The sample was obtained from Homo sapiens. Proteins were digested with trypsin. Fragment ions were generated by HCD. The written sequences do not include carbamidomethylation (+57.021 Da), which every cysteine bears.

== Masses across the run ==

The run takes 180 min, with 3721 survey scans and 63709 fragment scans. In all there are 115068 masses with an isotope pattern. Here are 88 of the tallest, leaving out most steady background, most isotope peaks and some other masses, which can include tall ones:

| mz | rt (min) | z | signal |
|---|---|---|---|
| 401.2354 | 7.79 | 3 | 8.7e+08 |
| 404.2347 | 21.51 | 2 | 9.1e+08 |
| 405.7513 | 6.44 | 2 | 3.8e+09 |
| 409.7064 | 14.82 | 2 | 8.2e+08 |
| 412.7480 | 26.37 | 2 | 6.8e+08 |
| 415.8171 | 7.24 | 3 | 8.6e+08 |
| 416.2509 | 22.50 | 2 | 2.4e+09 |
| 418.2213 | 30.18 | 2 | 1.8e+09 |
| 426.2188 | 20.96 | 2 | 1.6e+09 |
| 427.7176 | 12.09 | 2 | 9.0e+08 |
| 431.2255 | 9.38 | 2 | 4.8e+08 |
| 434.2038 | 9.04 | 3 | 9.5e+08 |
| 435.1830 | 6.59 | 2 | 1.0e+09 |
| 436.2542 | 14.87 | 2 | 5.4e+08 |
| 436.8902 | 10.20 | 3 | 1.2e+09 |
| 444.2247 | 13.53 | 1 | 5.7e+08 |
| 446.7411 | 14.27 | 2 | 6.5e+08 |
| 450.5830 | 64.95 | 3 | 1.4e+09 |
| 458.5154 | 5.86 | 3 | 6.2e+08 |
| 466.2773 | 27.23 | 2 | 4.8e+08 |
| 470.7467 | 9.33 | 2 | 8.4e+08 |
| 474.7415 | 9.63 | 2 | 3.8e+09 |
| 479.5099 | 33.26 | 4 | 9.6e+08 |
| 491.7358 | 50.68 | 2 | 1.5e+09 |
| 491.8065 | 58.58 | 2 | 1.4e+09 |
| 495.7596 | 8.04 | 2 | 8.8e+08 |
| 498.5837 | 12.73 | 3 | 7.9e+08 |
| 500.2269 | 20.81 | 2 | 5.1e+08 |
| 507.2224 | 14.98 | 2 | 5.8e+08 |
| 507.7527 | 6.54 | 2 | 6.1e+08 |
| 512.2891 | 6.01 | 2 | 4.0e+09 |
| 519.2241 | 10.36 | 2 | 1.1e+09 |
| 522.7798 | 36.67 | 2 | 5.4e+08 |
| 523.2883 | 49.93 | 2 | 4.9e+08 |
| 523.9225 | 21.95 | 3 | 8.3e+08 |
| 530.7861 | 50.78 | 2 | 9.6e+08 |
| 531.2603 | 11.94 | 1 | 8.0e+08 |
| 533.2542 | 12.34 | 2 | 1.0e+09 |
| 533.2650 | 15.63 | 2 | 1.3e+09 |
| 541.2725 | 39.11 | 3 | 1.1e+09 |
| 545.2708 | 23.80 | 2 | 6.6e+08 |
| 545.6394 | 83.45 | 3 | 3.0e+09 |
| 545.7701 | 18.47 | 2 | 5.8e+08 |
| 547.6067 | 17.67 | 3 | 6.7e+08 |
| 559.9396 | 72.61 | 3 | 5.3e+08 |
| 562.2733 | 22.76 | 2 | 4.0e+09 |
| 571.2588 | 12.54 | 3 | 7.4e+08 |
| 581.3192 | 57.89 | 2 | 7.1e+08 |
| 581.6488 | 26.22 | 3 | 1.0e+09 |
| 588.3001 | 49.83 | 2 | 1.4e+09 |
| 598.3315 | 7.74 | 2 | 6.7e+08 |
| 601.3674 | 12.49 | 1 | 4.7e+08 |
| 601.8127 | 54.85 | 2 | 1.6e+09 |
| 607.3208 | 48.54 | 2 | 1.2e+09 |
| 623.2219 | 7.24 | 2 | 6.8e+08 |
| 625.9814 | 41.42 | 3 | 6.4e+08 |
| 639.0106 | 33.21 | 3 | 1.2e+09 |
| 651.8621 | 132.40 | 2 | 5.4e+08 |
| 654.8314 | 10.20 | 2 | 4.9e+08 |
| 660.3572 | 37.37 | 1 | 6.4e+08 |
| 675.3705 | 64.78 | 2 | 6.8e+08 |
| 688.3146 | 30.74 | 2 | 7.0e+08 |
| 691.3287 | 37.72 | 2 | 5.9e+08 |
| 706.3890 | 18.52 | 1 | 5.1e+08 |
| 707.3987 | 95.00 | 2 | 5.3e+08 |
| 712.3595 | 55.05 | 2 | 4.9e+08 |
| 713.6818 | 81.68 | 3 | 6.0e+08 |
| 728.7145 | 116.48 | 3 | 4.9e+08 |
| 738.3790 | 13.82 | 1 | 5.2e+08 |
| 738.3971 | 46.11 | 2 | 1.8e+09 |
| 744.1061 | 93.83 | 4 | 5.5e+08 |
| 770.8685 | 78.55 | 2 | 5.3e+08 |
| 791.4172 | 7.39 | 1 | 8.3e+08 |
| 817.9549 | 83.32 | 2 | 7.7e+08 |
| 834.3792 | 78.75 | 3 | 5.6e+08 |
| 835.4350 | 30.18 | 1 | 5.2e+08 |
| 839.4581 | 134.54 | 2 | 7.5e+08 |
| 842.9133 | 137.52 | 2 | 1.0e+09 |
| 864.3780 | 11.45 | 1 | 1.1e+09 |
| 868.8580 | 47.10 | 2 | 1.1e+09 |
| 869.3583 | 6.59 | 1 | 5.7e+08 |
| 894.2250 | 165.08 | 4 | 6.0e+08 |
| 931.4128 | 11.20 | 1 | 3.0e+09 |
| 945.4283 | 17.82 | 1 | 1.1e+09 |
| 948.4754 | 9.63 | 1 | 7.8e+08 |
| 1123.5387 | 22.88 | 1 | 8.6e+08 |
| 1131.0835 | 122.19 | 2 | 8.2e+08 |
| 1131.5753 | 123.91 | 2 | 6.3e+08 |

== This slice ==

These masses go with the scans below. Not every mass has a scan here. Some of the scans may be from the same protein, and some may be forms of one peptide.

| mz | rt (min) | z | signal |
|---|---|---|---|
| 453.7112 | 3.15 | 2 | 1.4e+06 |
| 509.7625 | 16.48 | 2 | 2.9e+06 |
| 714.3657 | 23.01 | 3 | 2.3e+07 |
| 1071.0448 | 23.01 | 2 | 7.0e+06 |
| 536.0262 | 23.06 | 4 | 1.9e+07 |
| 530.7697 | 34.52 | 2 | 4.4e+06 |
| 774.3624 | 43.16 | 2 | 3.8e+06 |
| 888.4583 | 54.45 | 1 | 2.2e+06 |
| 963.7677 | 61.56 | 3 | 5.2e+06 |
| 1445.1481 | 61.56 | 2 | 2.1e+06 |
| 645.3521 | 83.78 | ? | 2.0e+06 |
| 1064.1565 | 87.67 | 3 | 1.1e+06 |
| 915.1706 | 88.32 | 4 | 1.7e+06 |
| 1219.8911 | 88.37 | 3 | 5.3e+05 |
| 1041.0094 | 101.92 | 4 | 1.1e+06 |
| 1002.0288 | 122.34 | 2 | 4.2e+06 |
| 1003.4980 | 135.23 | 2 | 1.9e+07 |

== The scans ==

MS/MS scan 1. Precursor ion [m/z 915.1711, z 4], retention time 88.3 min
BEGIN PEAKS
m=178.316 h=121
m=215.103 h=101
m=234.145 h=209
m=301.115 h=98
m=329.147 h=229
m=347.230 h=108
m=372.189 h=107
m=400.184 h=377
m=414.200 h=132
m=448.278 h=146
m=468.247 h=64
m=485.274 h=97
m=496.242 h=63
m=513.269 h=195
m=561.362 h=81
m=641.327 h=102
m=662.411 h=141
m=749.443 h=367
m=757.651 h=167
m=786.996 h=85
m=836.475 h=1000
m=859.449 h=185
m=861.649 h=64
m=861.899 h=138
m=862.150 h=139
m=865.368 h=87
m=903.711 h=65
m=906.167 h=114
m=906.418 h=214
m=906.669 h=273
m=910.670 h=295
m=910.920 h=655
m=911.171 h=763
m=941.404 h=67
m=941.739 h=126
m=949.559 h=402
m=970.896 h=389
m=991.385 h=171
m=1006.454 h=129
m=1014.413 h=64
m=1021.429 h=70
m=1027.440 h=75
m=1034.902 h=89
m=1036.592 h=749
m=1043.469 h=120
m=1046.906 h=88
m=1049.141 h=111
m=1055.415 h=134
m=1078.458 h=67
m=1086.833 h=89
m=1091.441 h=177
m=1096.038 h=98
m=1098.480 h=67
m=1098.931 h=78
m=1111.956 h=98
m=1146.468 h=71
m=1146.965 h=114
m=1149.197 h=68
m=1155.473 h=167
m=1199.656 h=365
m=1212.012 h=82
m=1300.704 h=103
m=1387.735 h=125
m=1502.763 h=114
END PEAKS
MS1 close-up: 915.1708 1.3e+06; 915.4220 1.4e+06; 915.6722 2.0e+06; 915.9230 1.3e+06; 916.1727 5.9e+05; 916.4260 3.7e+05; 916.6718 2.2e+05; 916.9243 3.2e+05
Ion assignments: 215.10 b2, 234.15 y2, 301.12 DNA internal, 329.15 b3, 347.23 y3, 372.19 a4, 400.18 b4, 414.20 DNAL internal, 448.28 y4, 485.27 a5, 496.24 b5-NH3, 513.27 b5, 561.36 y5, 641.33 b6, 662.41 y6, 749.44 y7, 836.48 y8, 859.45 y16²⁺, 861.65 y32⁴⁺, 861.90 y32⁴⁺ 13C, 862.15 y32⁴⁺ 13C2, 910.67 precursor-H2O⁴⁺, 910.92 precursor-NH3⁴⁺, 911.17 precursor-NH3⁴⁺ 13C, 949.56 y9, 1006.45 y28³⁺, 1036.59 y10, 1049.14 y29³⁺, 1078.46 b20²⁺, 1086.83 y30³⁺, 1096.04 y20²⁺, 1199.66 y11, 1300.70 y12, 1387.74 y13, 1502.76 y14
Match: VDNALQSGNSQESVTEQDSKDSTYSLSSTLTLSK + a calcium ion in place of two protons (+37.947 Da) (site open) - 90%

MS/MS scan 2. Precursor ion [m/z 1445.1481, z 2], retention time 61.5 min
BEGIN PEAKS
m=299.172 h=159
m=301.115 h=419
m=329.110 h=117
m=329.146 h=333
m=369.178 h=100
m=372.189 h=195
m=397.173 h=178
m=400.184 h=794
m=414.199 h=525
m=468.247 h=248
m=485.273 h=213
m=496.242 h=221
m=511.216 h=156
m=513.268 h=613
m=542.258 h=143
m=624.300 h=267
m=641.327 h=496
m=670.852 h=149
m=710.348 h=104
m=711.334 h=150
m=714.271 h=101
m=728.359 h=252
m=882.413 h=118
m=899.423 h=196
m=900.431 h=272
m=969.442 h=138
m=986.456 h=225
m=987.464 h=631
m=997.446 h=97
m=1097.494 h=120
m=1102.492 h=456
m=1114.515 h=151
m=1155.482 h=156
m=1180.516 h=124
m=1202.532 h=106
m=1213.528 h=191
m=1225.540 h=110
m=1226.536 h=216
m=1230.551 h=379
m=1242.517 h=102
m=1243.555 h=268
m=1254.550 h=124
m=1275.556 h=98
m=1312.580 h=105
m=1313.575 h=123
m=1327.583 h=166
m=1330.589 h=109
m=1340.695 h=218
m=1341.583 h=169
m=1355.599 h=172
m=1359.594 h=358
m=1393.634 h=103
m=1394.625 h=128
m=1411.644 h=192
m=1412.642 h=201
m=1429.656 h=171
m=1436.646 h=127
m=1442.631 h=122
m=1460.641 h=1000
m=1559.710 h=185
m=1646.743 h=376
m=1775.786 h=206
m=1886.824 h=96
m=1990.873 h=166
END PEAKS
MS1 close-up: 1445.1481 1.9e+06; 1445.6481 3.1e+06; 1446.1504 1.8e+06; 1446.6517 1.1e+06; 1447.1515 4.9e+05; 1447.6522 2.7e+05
Relative to scan 1, the neutral mass is about 768.37 Da lighter. The peaks in common include scan 1's b3, b4, b5 and b6.
Ion assignments: 299.17 NAL internal, 301.12 DNA internal, 329.15 b3, 372.19 a4, 400.18 b4, 414.20 DNAL internal, 485.27 a5, 496.24 b5-NH3, 513.27 b5, 624.30 b6-NH3, 641.33 b6, 710.35 b7-H2O, 711.33 b7-NH3, 728.36 b7, 899.42 b9, 900.43 y8, 986.46 b10, 987.46 y9, 1097.49 b11-NH3, 1102.49 y10, 1114.52 b11, 1180.52 y22-NH3²⁺, 1202.53 b23-NH3²⁺, 1213.53 y11-NH3, 1225.54 b12-H2O, 1226.54 b12-NH3, 1230.55 y11, 1243.56 b12, 1312.58 b13-H2O, 1313.58 b13-H2O 13C, 1327.58 b25-NH3²⁺, 1330.59 b13, 1341.58 y12-H2O, 1359.59 y12, 1411.64 b14-H2O, 1412.64 b14-NH3, 1429.66 b14, 1436.65 precursor-NH3²⁺, 1442.63 y13-H2O, 1460.64 y13, 1559.71 y14, 1646.74 y15, 1775.79 y16, 1886.82 y17-NH3, 1990.87 y18
Match: VDNALQSGNSQESVTEQDSKDSTYSLS - 99%

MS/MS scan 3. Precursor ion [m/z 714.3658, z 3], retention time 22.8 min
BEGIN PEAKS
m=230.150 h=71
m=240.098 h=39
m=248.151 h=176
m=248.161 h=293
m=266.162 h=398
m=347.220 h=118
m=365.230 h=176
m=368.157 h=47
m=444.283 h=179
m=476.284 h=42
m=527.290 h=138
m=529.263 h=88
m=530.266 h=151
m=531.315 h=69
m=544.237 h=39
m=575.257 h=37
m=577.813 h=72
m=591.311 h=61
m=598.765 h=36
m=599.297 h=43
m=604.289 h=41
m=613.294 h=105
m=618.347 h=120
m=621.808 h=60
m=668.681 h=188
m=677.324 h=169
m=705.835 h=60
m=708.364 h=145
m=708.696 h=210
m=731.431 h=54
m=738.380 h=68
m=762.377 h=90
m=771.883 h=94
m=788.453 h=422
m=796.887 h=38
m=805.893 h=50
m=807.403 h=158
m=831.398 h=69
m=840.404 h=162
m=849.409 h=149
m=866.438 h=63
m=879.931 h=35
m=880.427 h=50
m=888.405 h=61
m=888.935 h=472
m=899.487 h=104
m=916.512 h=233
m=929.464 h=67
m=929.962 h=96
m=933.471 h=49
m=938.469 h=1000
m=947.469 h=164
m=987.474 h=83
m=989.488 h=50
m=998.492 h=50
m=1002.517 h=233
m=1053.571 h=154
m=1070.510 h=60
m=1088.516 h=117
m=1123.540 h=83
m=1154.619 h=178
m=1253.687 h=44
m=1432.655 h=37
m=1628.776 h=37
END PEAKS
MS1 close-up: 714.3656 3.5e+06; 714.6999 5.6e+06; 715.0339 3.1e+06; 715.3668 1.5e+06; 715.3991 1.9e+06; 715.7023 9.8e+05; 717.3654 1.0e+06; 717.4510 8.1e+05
Ion assignments: 230.15 y2-H2O, 248.15 b2-H2O, 248.16 y2, 266.16 b2, 347.22 b3-H2O, 365.23 b3, 444.28 y4, 527.29 y10²⁺, 531.32 y5, 577.81 y11²⁺, 604.29 b10-H2O²⁺, 613.29 b10²⁺, 618.35 y6, 668.68 y18³⁺, 677.32 b11²⁺, 705.84 b12²⁺, 708.36 precursor-H2O³⁺, 708.70 precursor-NH3³⁺, 731.43 y7, 762.38 b13²⁺, 771.88 y14²⁺, 788.45 y8, 796.89 b14-H2O²⁺, 805.89 b14²⁺, 807.40 y15²⁺, 840.40 b15-H2O²⁺, 849.41 b15²⁺, 879.93 y16-H2O²⁺, 880.43 y16-NH3²⁺, 888.41 b7, 888.94 y16²⁺, 899.49 y9-NH3, 916.51 y9, 929.46 y17-H2O²⁺, 929.96 y17-NH3²⁺, 938.47 y17²⁺, 947.47 b17²⁺, 987.47 b8, 989.49 b18-NH3²⁺, 1002.52 y18²⁺, 1053.57 y10, 1070.51 b9-H2O, 1088.52 b9, 1154.62 y11, 1253.69 y12
Match: HKVYACEVTHQGLSSPVTK - 99%

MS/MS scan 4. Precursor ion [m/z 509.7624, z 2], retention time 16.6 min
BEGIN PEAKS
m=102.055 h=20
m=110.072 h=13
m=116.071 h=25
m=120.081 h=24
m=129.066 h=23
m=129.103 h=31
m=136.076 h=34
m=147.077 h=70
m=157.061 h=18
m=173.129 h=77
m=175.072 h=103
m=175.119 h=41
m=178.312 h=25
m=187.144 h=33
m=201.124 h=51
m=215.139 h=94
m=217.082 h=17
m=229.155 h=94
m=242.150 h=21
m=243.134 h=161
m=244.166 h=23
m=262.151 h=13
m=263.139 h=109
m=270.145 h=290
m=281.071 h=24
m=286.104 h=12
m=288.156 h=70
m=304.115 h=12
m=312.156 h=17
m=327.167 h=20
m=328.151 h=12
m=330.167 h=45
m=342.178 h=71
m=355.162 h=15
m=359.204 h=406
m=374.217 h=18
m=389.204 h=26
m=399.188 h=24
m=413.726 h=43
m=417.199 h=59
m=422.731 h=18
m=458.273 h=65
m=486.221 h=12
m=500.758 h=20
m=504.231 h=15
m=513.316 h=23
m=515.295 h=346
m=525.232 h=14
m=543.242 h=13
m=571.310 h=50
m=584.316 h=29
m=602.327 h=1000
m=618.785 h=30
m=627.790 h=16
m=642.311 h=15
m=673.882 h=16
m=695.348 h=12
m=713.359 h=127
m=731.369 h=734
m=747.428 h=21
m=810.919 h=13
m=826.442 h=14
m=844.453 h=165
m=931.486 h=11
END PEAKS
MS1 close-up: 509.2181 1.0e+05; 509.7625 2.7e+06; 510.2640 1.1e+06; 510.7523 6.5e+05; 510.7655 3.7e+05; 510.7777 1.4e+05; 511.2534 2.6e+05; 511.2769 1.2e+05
Ion assignments: 102.06 immonium E, 147.08 a2, 157.06 b2-H2O, 173.13 SL-CO internal, 175.07 b2, 175.12 y1, 201.12 SL internal, 215.14 LE-CO internal, 217.08 ES internal, 243.13 LE internal, 262.15 y2, 270.15 b3-H2O, 288.16 b3, 312.16 SLE-H2O internal, 330.17 SLE internal, 342.18 y3-NH3, 359.20 y3, 389.20 a4, 399.19 b4-H2O, 413.73 y8-H2O²⁺, 417.20 b4, 422.73 y8²⁺, 458.27 y4, 486.22 b5-H2O, 500.76 precursor-H2O²⁺, 504.23 b5, 515.30 y5, 543.24 b6-H2O, 584.32 y6-H2O, 602.33 y6, 642.31 b7-H2O, 713.36 y7-H2O, 731.37 y7, 826.44 y8-H2O, 844.45 y8, 931.49 y9
Match: SSLESGVPSR - 99%

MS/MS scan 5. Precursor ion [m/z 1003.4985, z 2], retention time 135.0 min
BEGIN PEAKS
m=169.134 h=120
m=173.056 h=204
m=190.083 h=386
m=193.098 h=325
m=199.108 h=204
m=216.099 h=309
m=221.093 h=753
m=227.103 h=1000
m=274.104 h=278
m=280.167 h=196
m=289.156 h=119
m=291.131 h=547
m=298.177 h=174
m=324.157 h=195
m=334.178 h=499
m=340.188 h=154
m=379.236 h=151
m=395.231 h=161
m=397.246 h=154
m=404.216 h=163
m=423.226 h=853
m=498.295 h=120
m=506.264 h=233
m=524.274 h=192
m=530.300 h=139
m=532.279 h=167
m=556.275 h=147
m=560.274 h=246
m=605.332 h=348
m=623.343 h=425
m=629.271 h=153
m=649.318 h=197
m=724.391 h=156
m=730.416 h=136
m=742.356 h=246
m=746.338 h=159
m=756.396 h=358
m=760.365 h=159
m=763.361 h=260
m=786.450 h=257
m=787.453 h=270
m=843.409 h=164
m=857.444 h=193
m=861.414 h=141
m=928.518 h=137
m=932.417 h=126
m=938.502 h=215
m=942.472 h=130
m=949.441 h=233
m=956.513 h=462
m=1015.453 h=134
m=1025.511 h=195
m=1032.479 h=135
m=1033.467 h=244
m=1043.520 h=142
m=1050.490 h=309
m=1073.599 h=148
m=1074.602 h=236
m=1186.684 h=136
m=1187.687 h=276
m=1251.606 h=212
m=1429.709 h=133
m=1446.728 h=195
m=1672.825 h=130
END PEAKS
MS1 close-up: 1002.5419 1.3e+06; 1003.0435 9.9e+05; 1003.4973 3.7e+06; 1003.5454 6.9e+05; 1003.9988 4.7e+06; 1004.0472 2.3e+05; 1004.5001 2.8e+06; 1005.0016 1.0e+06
Ion assignments: 173.06 y2-NH3, 190.08 y2, 193.10 a2, 199.11 PE-CO internal, 216.10 TN internal, 221.09 b2, 227.10 PE internal, 274.10 y3-NH3, 280.17 PVT-H2O internal, 291.13 y3, 298.18 PVT internal, 324.16 PEP internal, 334.18 b3, 340.19 LPE internal, 397.25 PVTV internal, 404.22 y4, 423.23 PEPV internal, 498.30 PVTVT internal, 524.27 PEPVT internal, 532.28 a5, 560.27 b5, 623.34 PEPVTV internal, 649.32 y7, 746.34 y8-NH3, 756.40 b7, 763.36 y8, 857.44 b8, 928.52 a9, 932.42 y9-NH3, 938.50 b9-H2O, 949.44 y9, 956.51 b9, 1032.48 y10-H2O, 1033.47 y10-NH3, 1050.49 y10, 1429.71 y14-NH3, 1446.73 y14, 1672.83 y16
Match: GYLPEPVTVTWNSGTLTNG - 99%

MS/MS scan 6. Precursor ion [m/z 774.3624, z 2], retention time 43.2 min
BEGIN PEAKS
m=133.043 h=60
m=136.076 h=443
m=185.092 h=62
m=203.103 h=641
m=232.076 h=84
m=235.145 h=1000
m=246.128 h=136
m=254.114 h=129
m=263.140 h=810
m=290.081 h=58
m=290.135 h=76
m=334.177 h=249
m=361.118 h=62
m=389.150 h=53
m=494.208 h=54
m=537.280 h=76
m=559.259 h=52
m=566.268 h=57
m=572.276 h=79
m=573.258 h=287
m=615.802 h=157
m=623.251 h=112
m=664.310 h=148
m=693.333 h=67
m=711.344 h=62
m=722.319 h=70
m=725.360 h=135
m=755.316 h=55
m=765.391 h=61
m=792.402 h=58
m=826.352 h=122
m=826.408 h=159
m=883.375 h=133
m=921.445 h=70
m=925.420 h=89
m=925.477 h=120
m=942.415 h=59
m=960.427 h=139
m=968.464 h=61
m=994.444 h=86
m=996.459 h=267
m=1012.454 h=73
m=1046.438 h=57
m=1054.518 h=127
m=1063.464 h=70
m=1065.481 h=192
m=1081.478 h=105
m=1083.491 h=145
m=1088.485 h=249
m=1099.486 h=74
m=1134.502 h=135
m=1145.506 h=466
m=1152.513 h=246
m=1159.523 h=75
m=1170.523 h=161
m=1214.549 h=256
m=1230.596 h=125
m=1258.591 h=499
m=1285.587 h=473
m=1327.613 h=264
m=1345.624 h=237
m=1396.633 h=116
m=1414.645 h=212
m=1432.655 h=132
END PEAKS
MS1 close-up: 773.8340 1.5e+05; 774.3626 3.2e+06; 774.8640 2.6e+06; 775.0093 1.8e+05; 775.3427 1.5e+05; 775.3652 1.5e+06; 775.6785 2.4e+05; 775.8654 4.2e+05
Ion assignments: 133.04 immonium C(cam), 136.08 immonium Y, 185.09 y2-H2O, 203.10 y2, 232.08 AC internal, 235.15 a2, 263.14 b2, 290.08 CE internal, 290.14 y3, 334.18 b3, 361.12 ACE internal, 389.15 CEV internal, 494.21 b4, 573.26 b10²⁺, 623.25 b5, 664.31 b12-H2O²⁺, 722.32 b6, 725.36 y7, 826.41 y8, 925.48 y9, 942.42 b8-H2O, 960.43 b8, 1054.52 y10, 1088.49 b9, 1145.51 b10, 1214.55 y11, 1230.60 a11, 1258.59 b11, 1285.59 y12, 1327.61 b12-H2O, 1345.62 b12, 1414.65 b13-H2O, 1432.66 b13
Match: VYACEVTHQGLSSP - 99%

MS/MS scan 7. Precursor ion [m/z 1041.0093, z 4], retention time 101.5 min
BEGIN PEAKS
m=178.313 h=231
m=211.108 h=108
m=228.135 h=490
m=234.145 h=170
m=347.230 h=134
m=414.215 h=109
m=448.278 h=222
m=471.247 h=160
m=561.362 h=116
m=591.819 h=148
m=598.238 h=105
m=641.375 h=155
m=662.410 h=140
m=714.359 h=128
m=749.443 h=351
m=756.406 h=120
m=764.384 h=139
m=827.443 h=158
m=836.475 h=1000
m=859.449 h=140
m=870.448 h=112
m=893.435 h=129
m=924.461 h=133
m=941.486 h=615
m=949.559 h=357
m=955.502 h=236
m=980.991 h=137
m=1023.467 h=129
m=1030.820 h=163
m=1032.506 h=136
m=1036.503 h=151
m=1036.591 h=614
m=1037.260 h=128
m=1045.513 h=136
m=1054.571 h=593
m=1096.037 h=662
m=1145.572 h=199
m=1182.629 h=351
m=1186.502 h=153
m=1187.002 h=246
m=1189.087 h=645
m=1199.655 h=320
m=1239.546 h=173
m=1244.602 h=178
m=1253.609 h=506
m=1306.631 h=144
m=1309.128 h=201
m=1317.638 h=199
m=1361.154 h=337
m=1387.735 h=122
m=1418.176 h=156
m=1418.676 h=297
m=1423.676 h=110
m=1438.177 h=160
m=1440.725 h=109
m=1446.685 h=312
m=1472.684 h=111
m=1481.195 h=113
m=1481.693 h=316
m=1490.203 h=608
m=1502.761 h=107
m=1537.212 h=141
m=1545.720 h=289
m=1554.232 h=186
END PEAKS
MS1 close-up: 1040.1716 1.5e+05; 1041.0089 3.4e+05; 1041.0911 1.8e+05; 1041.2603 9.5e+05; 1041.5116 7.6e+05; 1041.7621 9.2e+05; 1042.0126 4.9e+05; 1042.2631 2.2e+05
Against scan 1, the neutral mass is about 503.35 Da heavier. Shared peaks include scan 1's y8, y9, y10, y11, y13, y14, y16²⁺ and y20²⁺.
Ion assignments: 211.11 b2-NH3, 228.14 b2, 234.15 y2, 347.23 y3, 414.22 b3, 448.28 y4, 471.25 b8²⁺, 561.36 y5, 591.82 b10²⁺, 641.38 b5, 662.41 y6, 749.44 y7, 756.41 b6, 764.38 b14²⁺, 836.48 y8, 859.45 y16²⁺, 870.45 b7, 924.46 b8-NH3, 941.49 b8, 949.56 y9, 980.99 y18²⁺, 1036.50 b19²⁺, 1036.59 y10, 1045.51 y19²⁺, 1054.57 b9, 1096.04 y20²⁺, 1145.57 y21²⁺, 1182.63 b10, 1189.09 y22²⁺, 1199.66 y11, 1244.60 y23-H2O²⁺, 1253.61 y23²⁺, 1309.13 y24-NH3²⁺, 1317.64 y24²⁺, 1361.15 y25²⁺, 1387.74 y13, 1418.18 y26²⁺, 1418.68 y26²⁺ 13C, 1438.18 y27-NH3²⁺, 1440.73 b13, 1446.69 y27²⁺, 1472.68 b27-H2O²⁺, 1481.20 y28-H2O²⁺, 1481.69 b27²⁺, 1490.20 y28²⁺, 1502.76 y14, 1545.72 y29-NH3²⁺, 1554.23 y29²⁺
Match: VQWKVDNALQSGNSQESVTEQDSKDSTYSLSSTLTLSK - 99%

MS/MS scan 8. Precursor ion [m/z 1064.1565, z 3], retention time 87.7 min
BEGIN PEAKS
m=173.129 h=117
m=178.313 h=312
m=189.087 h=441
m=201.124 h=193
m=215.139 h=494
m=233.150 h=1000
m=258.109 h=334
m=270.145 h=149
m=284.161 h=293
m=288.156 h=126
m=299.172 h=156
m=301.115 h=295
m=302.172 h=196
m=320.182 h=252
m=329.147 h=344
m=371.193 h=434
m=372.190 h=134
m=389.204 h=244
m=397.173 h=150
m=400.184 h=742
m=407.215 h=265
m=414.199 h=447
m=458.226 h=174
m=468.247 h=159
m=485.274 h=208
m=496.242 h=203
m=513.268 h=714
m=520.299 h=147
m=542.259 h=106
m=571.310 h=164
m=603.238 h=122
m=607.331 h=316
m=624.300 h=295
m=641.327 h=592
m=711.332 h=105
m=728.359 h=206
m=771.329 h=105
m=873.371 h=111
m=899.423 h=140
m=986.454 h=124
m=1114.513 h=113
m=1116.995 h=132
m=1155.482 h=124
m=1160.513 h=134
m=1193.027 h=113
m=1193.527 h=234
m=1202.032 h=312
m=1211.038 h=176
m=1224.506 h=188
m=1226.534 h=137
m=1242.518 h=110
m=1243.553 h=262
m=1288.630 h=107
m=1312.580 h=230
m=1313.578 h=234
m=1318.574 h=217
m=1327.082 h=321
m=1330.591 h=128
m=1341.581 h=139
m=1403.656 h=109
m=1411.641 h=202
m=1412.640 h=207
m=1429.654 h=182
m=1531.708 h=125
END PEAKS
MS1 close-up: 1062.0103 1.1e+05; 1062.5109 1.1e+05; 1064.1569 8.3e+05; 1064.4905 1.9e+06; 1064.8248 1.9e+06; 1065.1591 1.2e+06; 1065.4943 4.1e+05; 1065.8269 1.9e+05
Against scan 2, this peptide measures about 301.17 Da heavier. Recurring here: scan 2's b6, b7, b9, b10, b11, b12, b13 and b14. Moved by the same mass: that scan's y9 to 1288.63 (y12 here), y10 to 1403.66 (y13 here), y11 to 1531.71 (y14 here).
Ion assignments: 173.13 VT-CO internal, 189.09 ST internal, 201.12 VT internal, 215.14 y2-H2O, 233.15 y2, 258.11 QE internal, 270.15 SVT-H2O internal, 288.16 SVT internal, 299.17 NAL internal, 301.12 DNA internal, 302.17 y3-H2O, 320.18 y3, 329.15 b3, 372.19 a4, 389.20 y4-H2O, 400.18 b4, 407.22 y4, 414.20 DNAL internal, 458.23 VTEQ internal, 485.27 a5, 496.24 b5-NH3, 513.27 b5, 520.30 y5, 607.33 y6, 624.30 b6-NH3, 641.33 b6, 711.33 b7-NH3, 728.36 b7, 899.42 b9, 986.45 b10, 1114.51 b11, 1117.00 b21²⁺, 1160.51 b22²⁺, 1202.03 b23-H2O²⁺, 1211.04 b23²⁺, 1226.53 b12-NH3, 1243.55 b12, 1288.63 y12, 1312.58 b13-H2O, 1313.58 b13-H2O 13C, 1327.08 b25-H2O²⁺, 1330.59 b13, 1403.66 y13, 1411.64 b14-H2O, 1412.64 b14-NH3, 1429.65 b14, 1531.71 y14
Match: VDNALQSGNSQESVTEQDSKDSTYSLSSTL - 99%

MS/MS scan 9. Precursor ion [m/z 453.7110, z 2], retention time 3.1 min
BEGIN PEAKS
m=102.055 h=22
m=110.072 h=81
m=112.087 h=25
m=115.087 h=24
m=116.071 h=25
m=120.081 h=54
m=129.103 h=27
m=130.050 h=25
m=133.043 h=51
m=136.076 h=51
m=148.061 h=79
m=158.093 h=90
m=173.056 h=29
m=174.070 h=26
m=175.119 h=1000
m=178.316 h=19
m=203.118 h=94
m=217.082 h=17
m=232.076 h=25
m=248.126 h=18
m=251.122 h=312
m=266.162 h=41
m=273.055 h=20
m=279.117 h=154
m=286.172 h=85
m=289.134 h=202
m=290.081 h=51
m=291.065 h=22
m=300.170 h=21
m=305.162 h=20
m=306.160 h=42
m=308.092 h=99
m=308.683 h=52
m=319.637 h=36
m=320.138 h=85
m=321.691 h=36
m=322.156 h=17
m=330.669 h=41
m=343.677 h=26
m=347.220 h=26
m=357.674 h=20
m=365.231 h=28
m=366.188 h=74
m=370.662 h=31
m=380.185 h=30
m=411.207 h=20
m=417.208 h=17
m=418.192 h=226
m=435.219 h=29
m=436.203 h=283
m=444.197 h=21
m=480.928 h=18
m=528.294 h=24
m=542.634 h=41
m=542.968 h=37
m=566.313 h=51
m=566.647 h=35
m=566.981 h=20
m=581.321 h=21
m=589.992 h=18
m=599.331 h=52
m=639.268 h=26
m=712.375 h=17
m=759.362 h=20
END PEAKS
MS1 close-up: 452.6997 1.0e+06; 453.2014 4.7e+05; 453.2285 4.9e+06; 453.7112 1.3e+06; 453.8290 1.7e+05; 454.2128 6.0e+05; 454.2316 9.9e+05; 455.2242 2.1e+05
Ion assignments: 102.06 immonium E, 110.07 immonium H, 130.05 y1-H2O, 133.04 immonium C(cam), 136.08 immonium Y, 148.06 y1, 266.16 b2, 290.08 y2-H2O, 300.17 b5²⁺, 308.09 y2, 347.22 b3-H2O, 365.23 b3, 380.19 b6²⁺, 528.29 b4, 581.32 b5-H2O, 599.33 b5, 759.36 b6
Match: HKVYACE - 65%; alternatively anything else - 35%

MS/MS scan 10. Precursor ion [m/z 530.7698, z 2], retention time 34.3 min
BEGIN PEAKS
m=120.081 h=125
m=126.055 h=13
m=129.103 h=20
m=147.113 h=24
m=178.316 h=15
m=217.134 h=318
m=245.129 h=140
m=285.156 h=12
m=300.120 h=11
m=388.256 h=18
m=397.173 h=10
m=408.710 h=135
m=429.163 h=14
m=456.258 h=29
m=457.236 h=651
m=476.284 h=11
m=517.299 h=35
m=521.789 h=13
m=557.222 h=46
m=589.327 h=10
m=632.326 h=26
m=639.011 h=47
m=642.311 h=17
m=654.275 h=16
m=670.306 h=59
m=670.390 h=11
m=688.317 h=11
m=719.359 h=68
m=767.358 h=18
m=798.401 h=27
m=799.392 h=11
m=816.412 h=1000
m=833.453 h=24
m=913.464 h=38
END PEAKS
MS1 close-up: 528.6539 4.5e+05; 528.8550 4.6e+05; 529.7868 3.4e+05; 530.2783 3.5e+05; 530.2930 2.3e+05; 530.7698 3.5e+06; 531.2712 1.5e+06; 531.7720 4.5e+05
Ion assignments: 120.08 immonium F, 129.10 y1-H2O, 147.11 y1, 217.13 a2, 245.13 b2, 300.12 PSD internal, 388.26 y3, 397.17 PPSD internal, 408.71 y7²⁺, 429.16 PSDE internal, 457.24 y8²⁺, 517.30 y4, 557.22 PSDEQ internal, 632.33 y5, 654.28 PPSDEQ internal, 670.31 PSDEQL internal, 719.36 y6, 798.40 y7-H2O, 799.39 y7-NH3, 816.41 y7, 913.46 y8
Match: FPPSDEQLK - 99%

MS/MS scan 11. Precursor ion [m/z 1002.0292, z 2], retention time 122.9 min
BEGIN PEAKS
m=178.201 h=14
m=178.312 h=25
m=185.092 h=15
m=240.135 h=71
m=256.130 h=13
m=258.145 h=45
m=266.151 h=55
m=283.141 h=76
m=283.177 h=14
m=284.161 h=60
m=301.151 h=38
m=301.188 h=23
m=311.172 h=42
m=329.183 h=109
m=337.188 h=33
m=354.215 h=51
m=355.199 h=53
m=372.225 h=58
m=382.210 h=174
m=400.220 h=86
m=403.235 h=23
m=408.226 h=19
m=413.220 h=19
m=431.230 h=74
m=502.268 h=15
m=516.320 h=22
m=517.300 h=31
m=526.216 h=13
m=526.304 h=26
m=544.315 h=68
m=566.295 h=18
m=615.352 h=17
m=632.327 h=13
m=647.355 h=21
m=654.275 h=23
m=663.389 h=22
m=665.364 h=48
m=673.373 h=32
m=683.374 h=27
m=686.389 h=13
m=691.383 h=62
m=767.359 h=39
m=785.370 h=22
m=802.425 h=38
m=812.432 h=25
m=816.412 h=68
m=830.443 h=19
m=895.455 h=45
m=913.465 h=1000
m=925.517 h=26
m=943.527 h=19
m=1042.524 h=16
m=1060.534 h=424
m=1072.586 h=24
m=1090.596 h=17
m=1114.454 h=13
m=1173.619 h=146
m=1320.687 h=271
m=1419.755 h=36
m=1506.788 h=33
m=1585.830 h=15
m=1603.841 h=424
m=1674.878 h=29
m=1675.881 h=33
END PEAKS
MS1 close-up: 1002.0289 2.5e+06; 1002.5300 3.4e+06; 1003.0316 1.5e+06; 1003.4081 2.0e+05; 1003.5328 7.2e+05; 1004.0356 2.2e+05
Compared with scan 10, this peptide measures about 942.52 Da heavier. Recurring here: that scan's y4, y5, y7 and y8.
Ion assignments: 185.09 PS internal, 240.14 b3-H2O, 256.13 APS internal, 258.15 b3, 266.15 PSV-H2O internal, 284.16 PSV internal, 301.19 a4, 311.17 b4-H2O, 329.18 b4, 355.20 APSV internal, 372.23 a5, 382.21 b5-H2O, 400.22 b5, 408.23 FIF internal, 431.23 PSVF internal, 517.30 y4, 526.22 PPSDE internal, 544.32 PSVFI internal, 566.30 b7-H2O, 632.33 y5, 654.28 PPSDEQ internal, 665.36 b8-H2O, 683.37 b8, 691.38 PSVFIF internal, 802.43 y14²⁺, 812.43 b9-H2O, 816.41 y7, 830.44 b9, 895.46 y8-H2O, 913.47 y8, 925.52 b10-H2O, 943.53 b10, 1042.52 y9-H2O, 1060.53 y9, 1072.59 b11-H2O, 1090.60 b11, 1173.62 y10, 1320.69 y11, 1419.76 y12, 1506.79 y13, 1585.83 y14-H2O, 1603.84 y14, 1674.88 y15, 1675.88 y15 13C
Match: GTVAAPSVFIFPPSDEQLK - 99%

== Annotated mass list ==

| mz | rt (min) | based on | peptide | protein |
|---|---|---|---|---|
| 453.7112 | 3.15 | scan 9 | HKVYACE (uncertain) | Immunoglobulin kappa light chain (P0DOX7) (or a close relative), if the peptide is right |
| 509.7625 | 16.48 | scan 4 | SSLESGVPSR | Immunoglobulin kappa light chain (P0DOX7) (or a close relative) |
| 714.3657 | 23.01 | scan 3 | HKVYACEVTHQGLSSPVTK | Immunoglobulin kappa light chain (P0DOX7) (or a close relative) |
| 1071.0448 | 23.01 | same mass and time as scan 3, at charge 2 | HKVYACEVTHQGLSSPVTK | Immunoglobulin kappa light chain (P0DOX7) (or a close relative) |
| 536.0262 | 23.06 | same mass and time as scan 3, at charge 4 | HKVYACEVTHQGLSSPVTK | Immunoglobulin kappa light chain (P0DOX7) (or a close relative) |
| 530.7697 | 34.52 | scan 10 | FPPSDEQLK | Immunoglobulin kappa light chain (P0DOX7) (or a close relative) |
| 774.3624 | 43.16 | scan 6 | VYACEVTHQGLSSP | Immunoglobulin kappa light chain (P0DOX7) (or a close relative) |
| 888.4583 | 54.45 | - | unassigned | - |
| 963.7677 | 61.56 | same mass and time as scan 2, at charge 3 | VDNALQSGNSQESVTEQDSKDSTYSLS | Immunoglobulin kappa light chain (P0DOX7) (or a close relative) |
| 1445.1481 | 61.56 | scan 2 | VDNALQSGNSQESVTEQDSKDSTYSLS | Immunoglobulin kappa light chain (P0DOX7) (or a close relative) |
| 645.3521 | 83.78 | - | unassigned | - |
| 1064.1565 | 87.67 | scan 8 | VDNALQSGNSQESVTEQDSKDSTYSLSSTL | Immunoglobulin kappa light chain (P0DOX7) (or a close relative) |
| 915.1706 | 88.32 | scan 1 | VDNALQSGNSQESVTEQDSKDSTYSLSSTLTLSK + a calcium ion in place of two protons (+37.947 Da) (site open) | Immunoglobulin kappa light chain (P0DOX7) (or a close relative) |
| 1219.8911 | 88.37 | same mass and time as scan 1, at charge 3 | VDNALQSGNSQESVTEQDSKDSTYSLSSTLTLSK with a calcium ion in place of two protons (+37.947 Da); the site is not settled | Immunoglobulin kappa light chain (P0DOX7) (or a close relative) |
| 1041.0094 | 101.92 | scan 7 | VQWKVDNALQSGNSQESVTEQDSKDSTYSLSSTLTLSK | Immunoglobulin kappa light chain (P0DOX7) (or a close relative) |
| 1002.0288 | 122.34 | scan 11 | GTVAAPSVFIFPPSDEQLK | Immunoglobulin kappa light chain (P0DOX7) |
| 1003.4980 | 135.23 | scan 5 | GYLPEPVTVTWNSGTLTNG | - |

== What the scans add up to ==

- Scans 1, 2, 3, 4, 6, 7, 8, 10 and 11: 9 peptides of Immunoglobulin kappa light chain (P0DOX7). These scans cover residues 52-61, 108-126, 146-183 and 189-207 of its 214 residues. 8 of the peptides could also come from a close relative. Scan 9 may belong here too.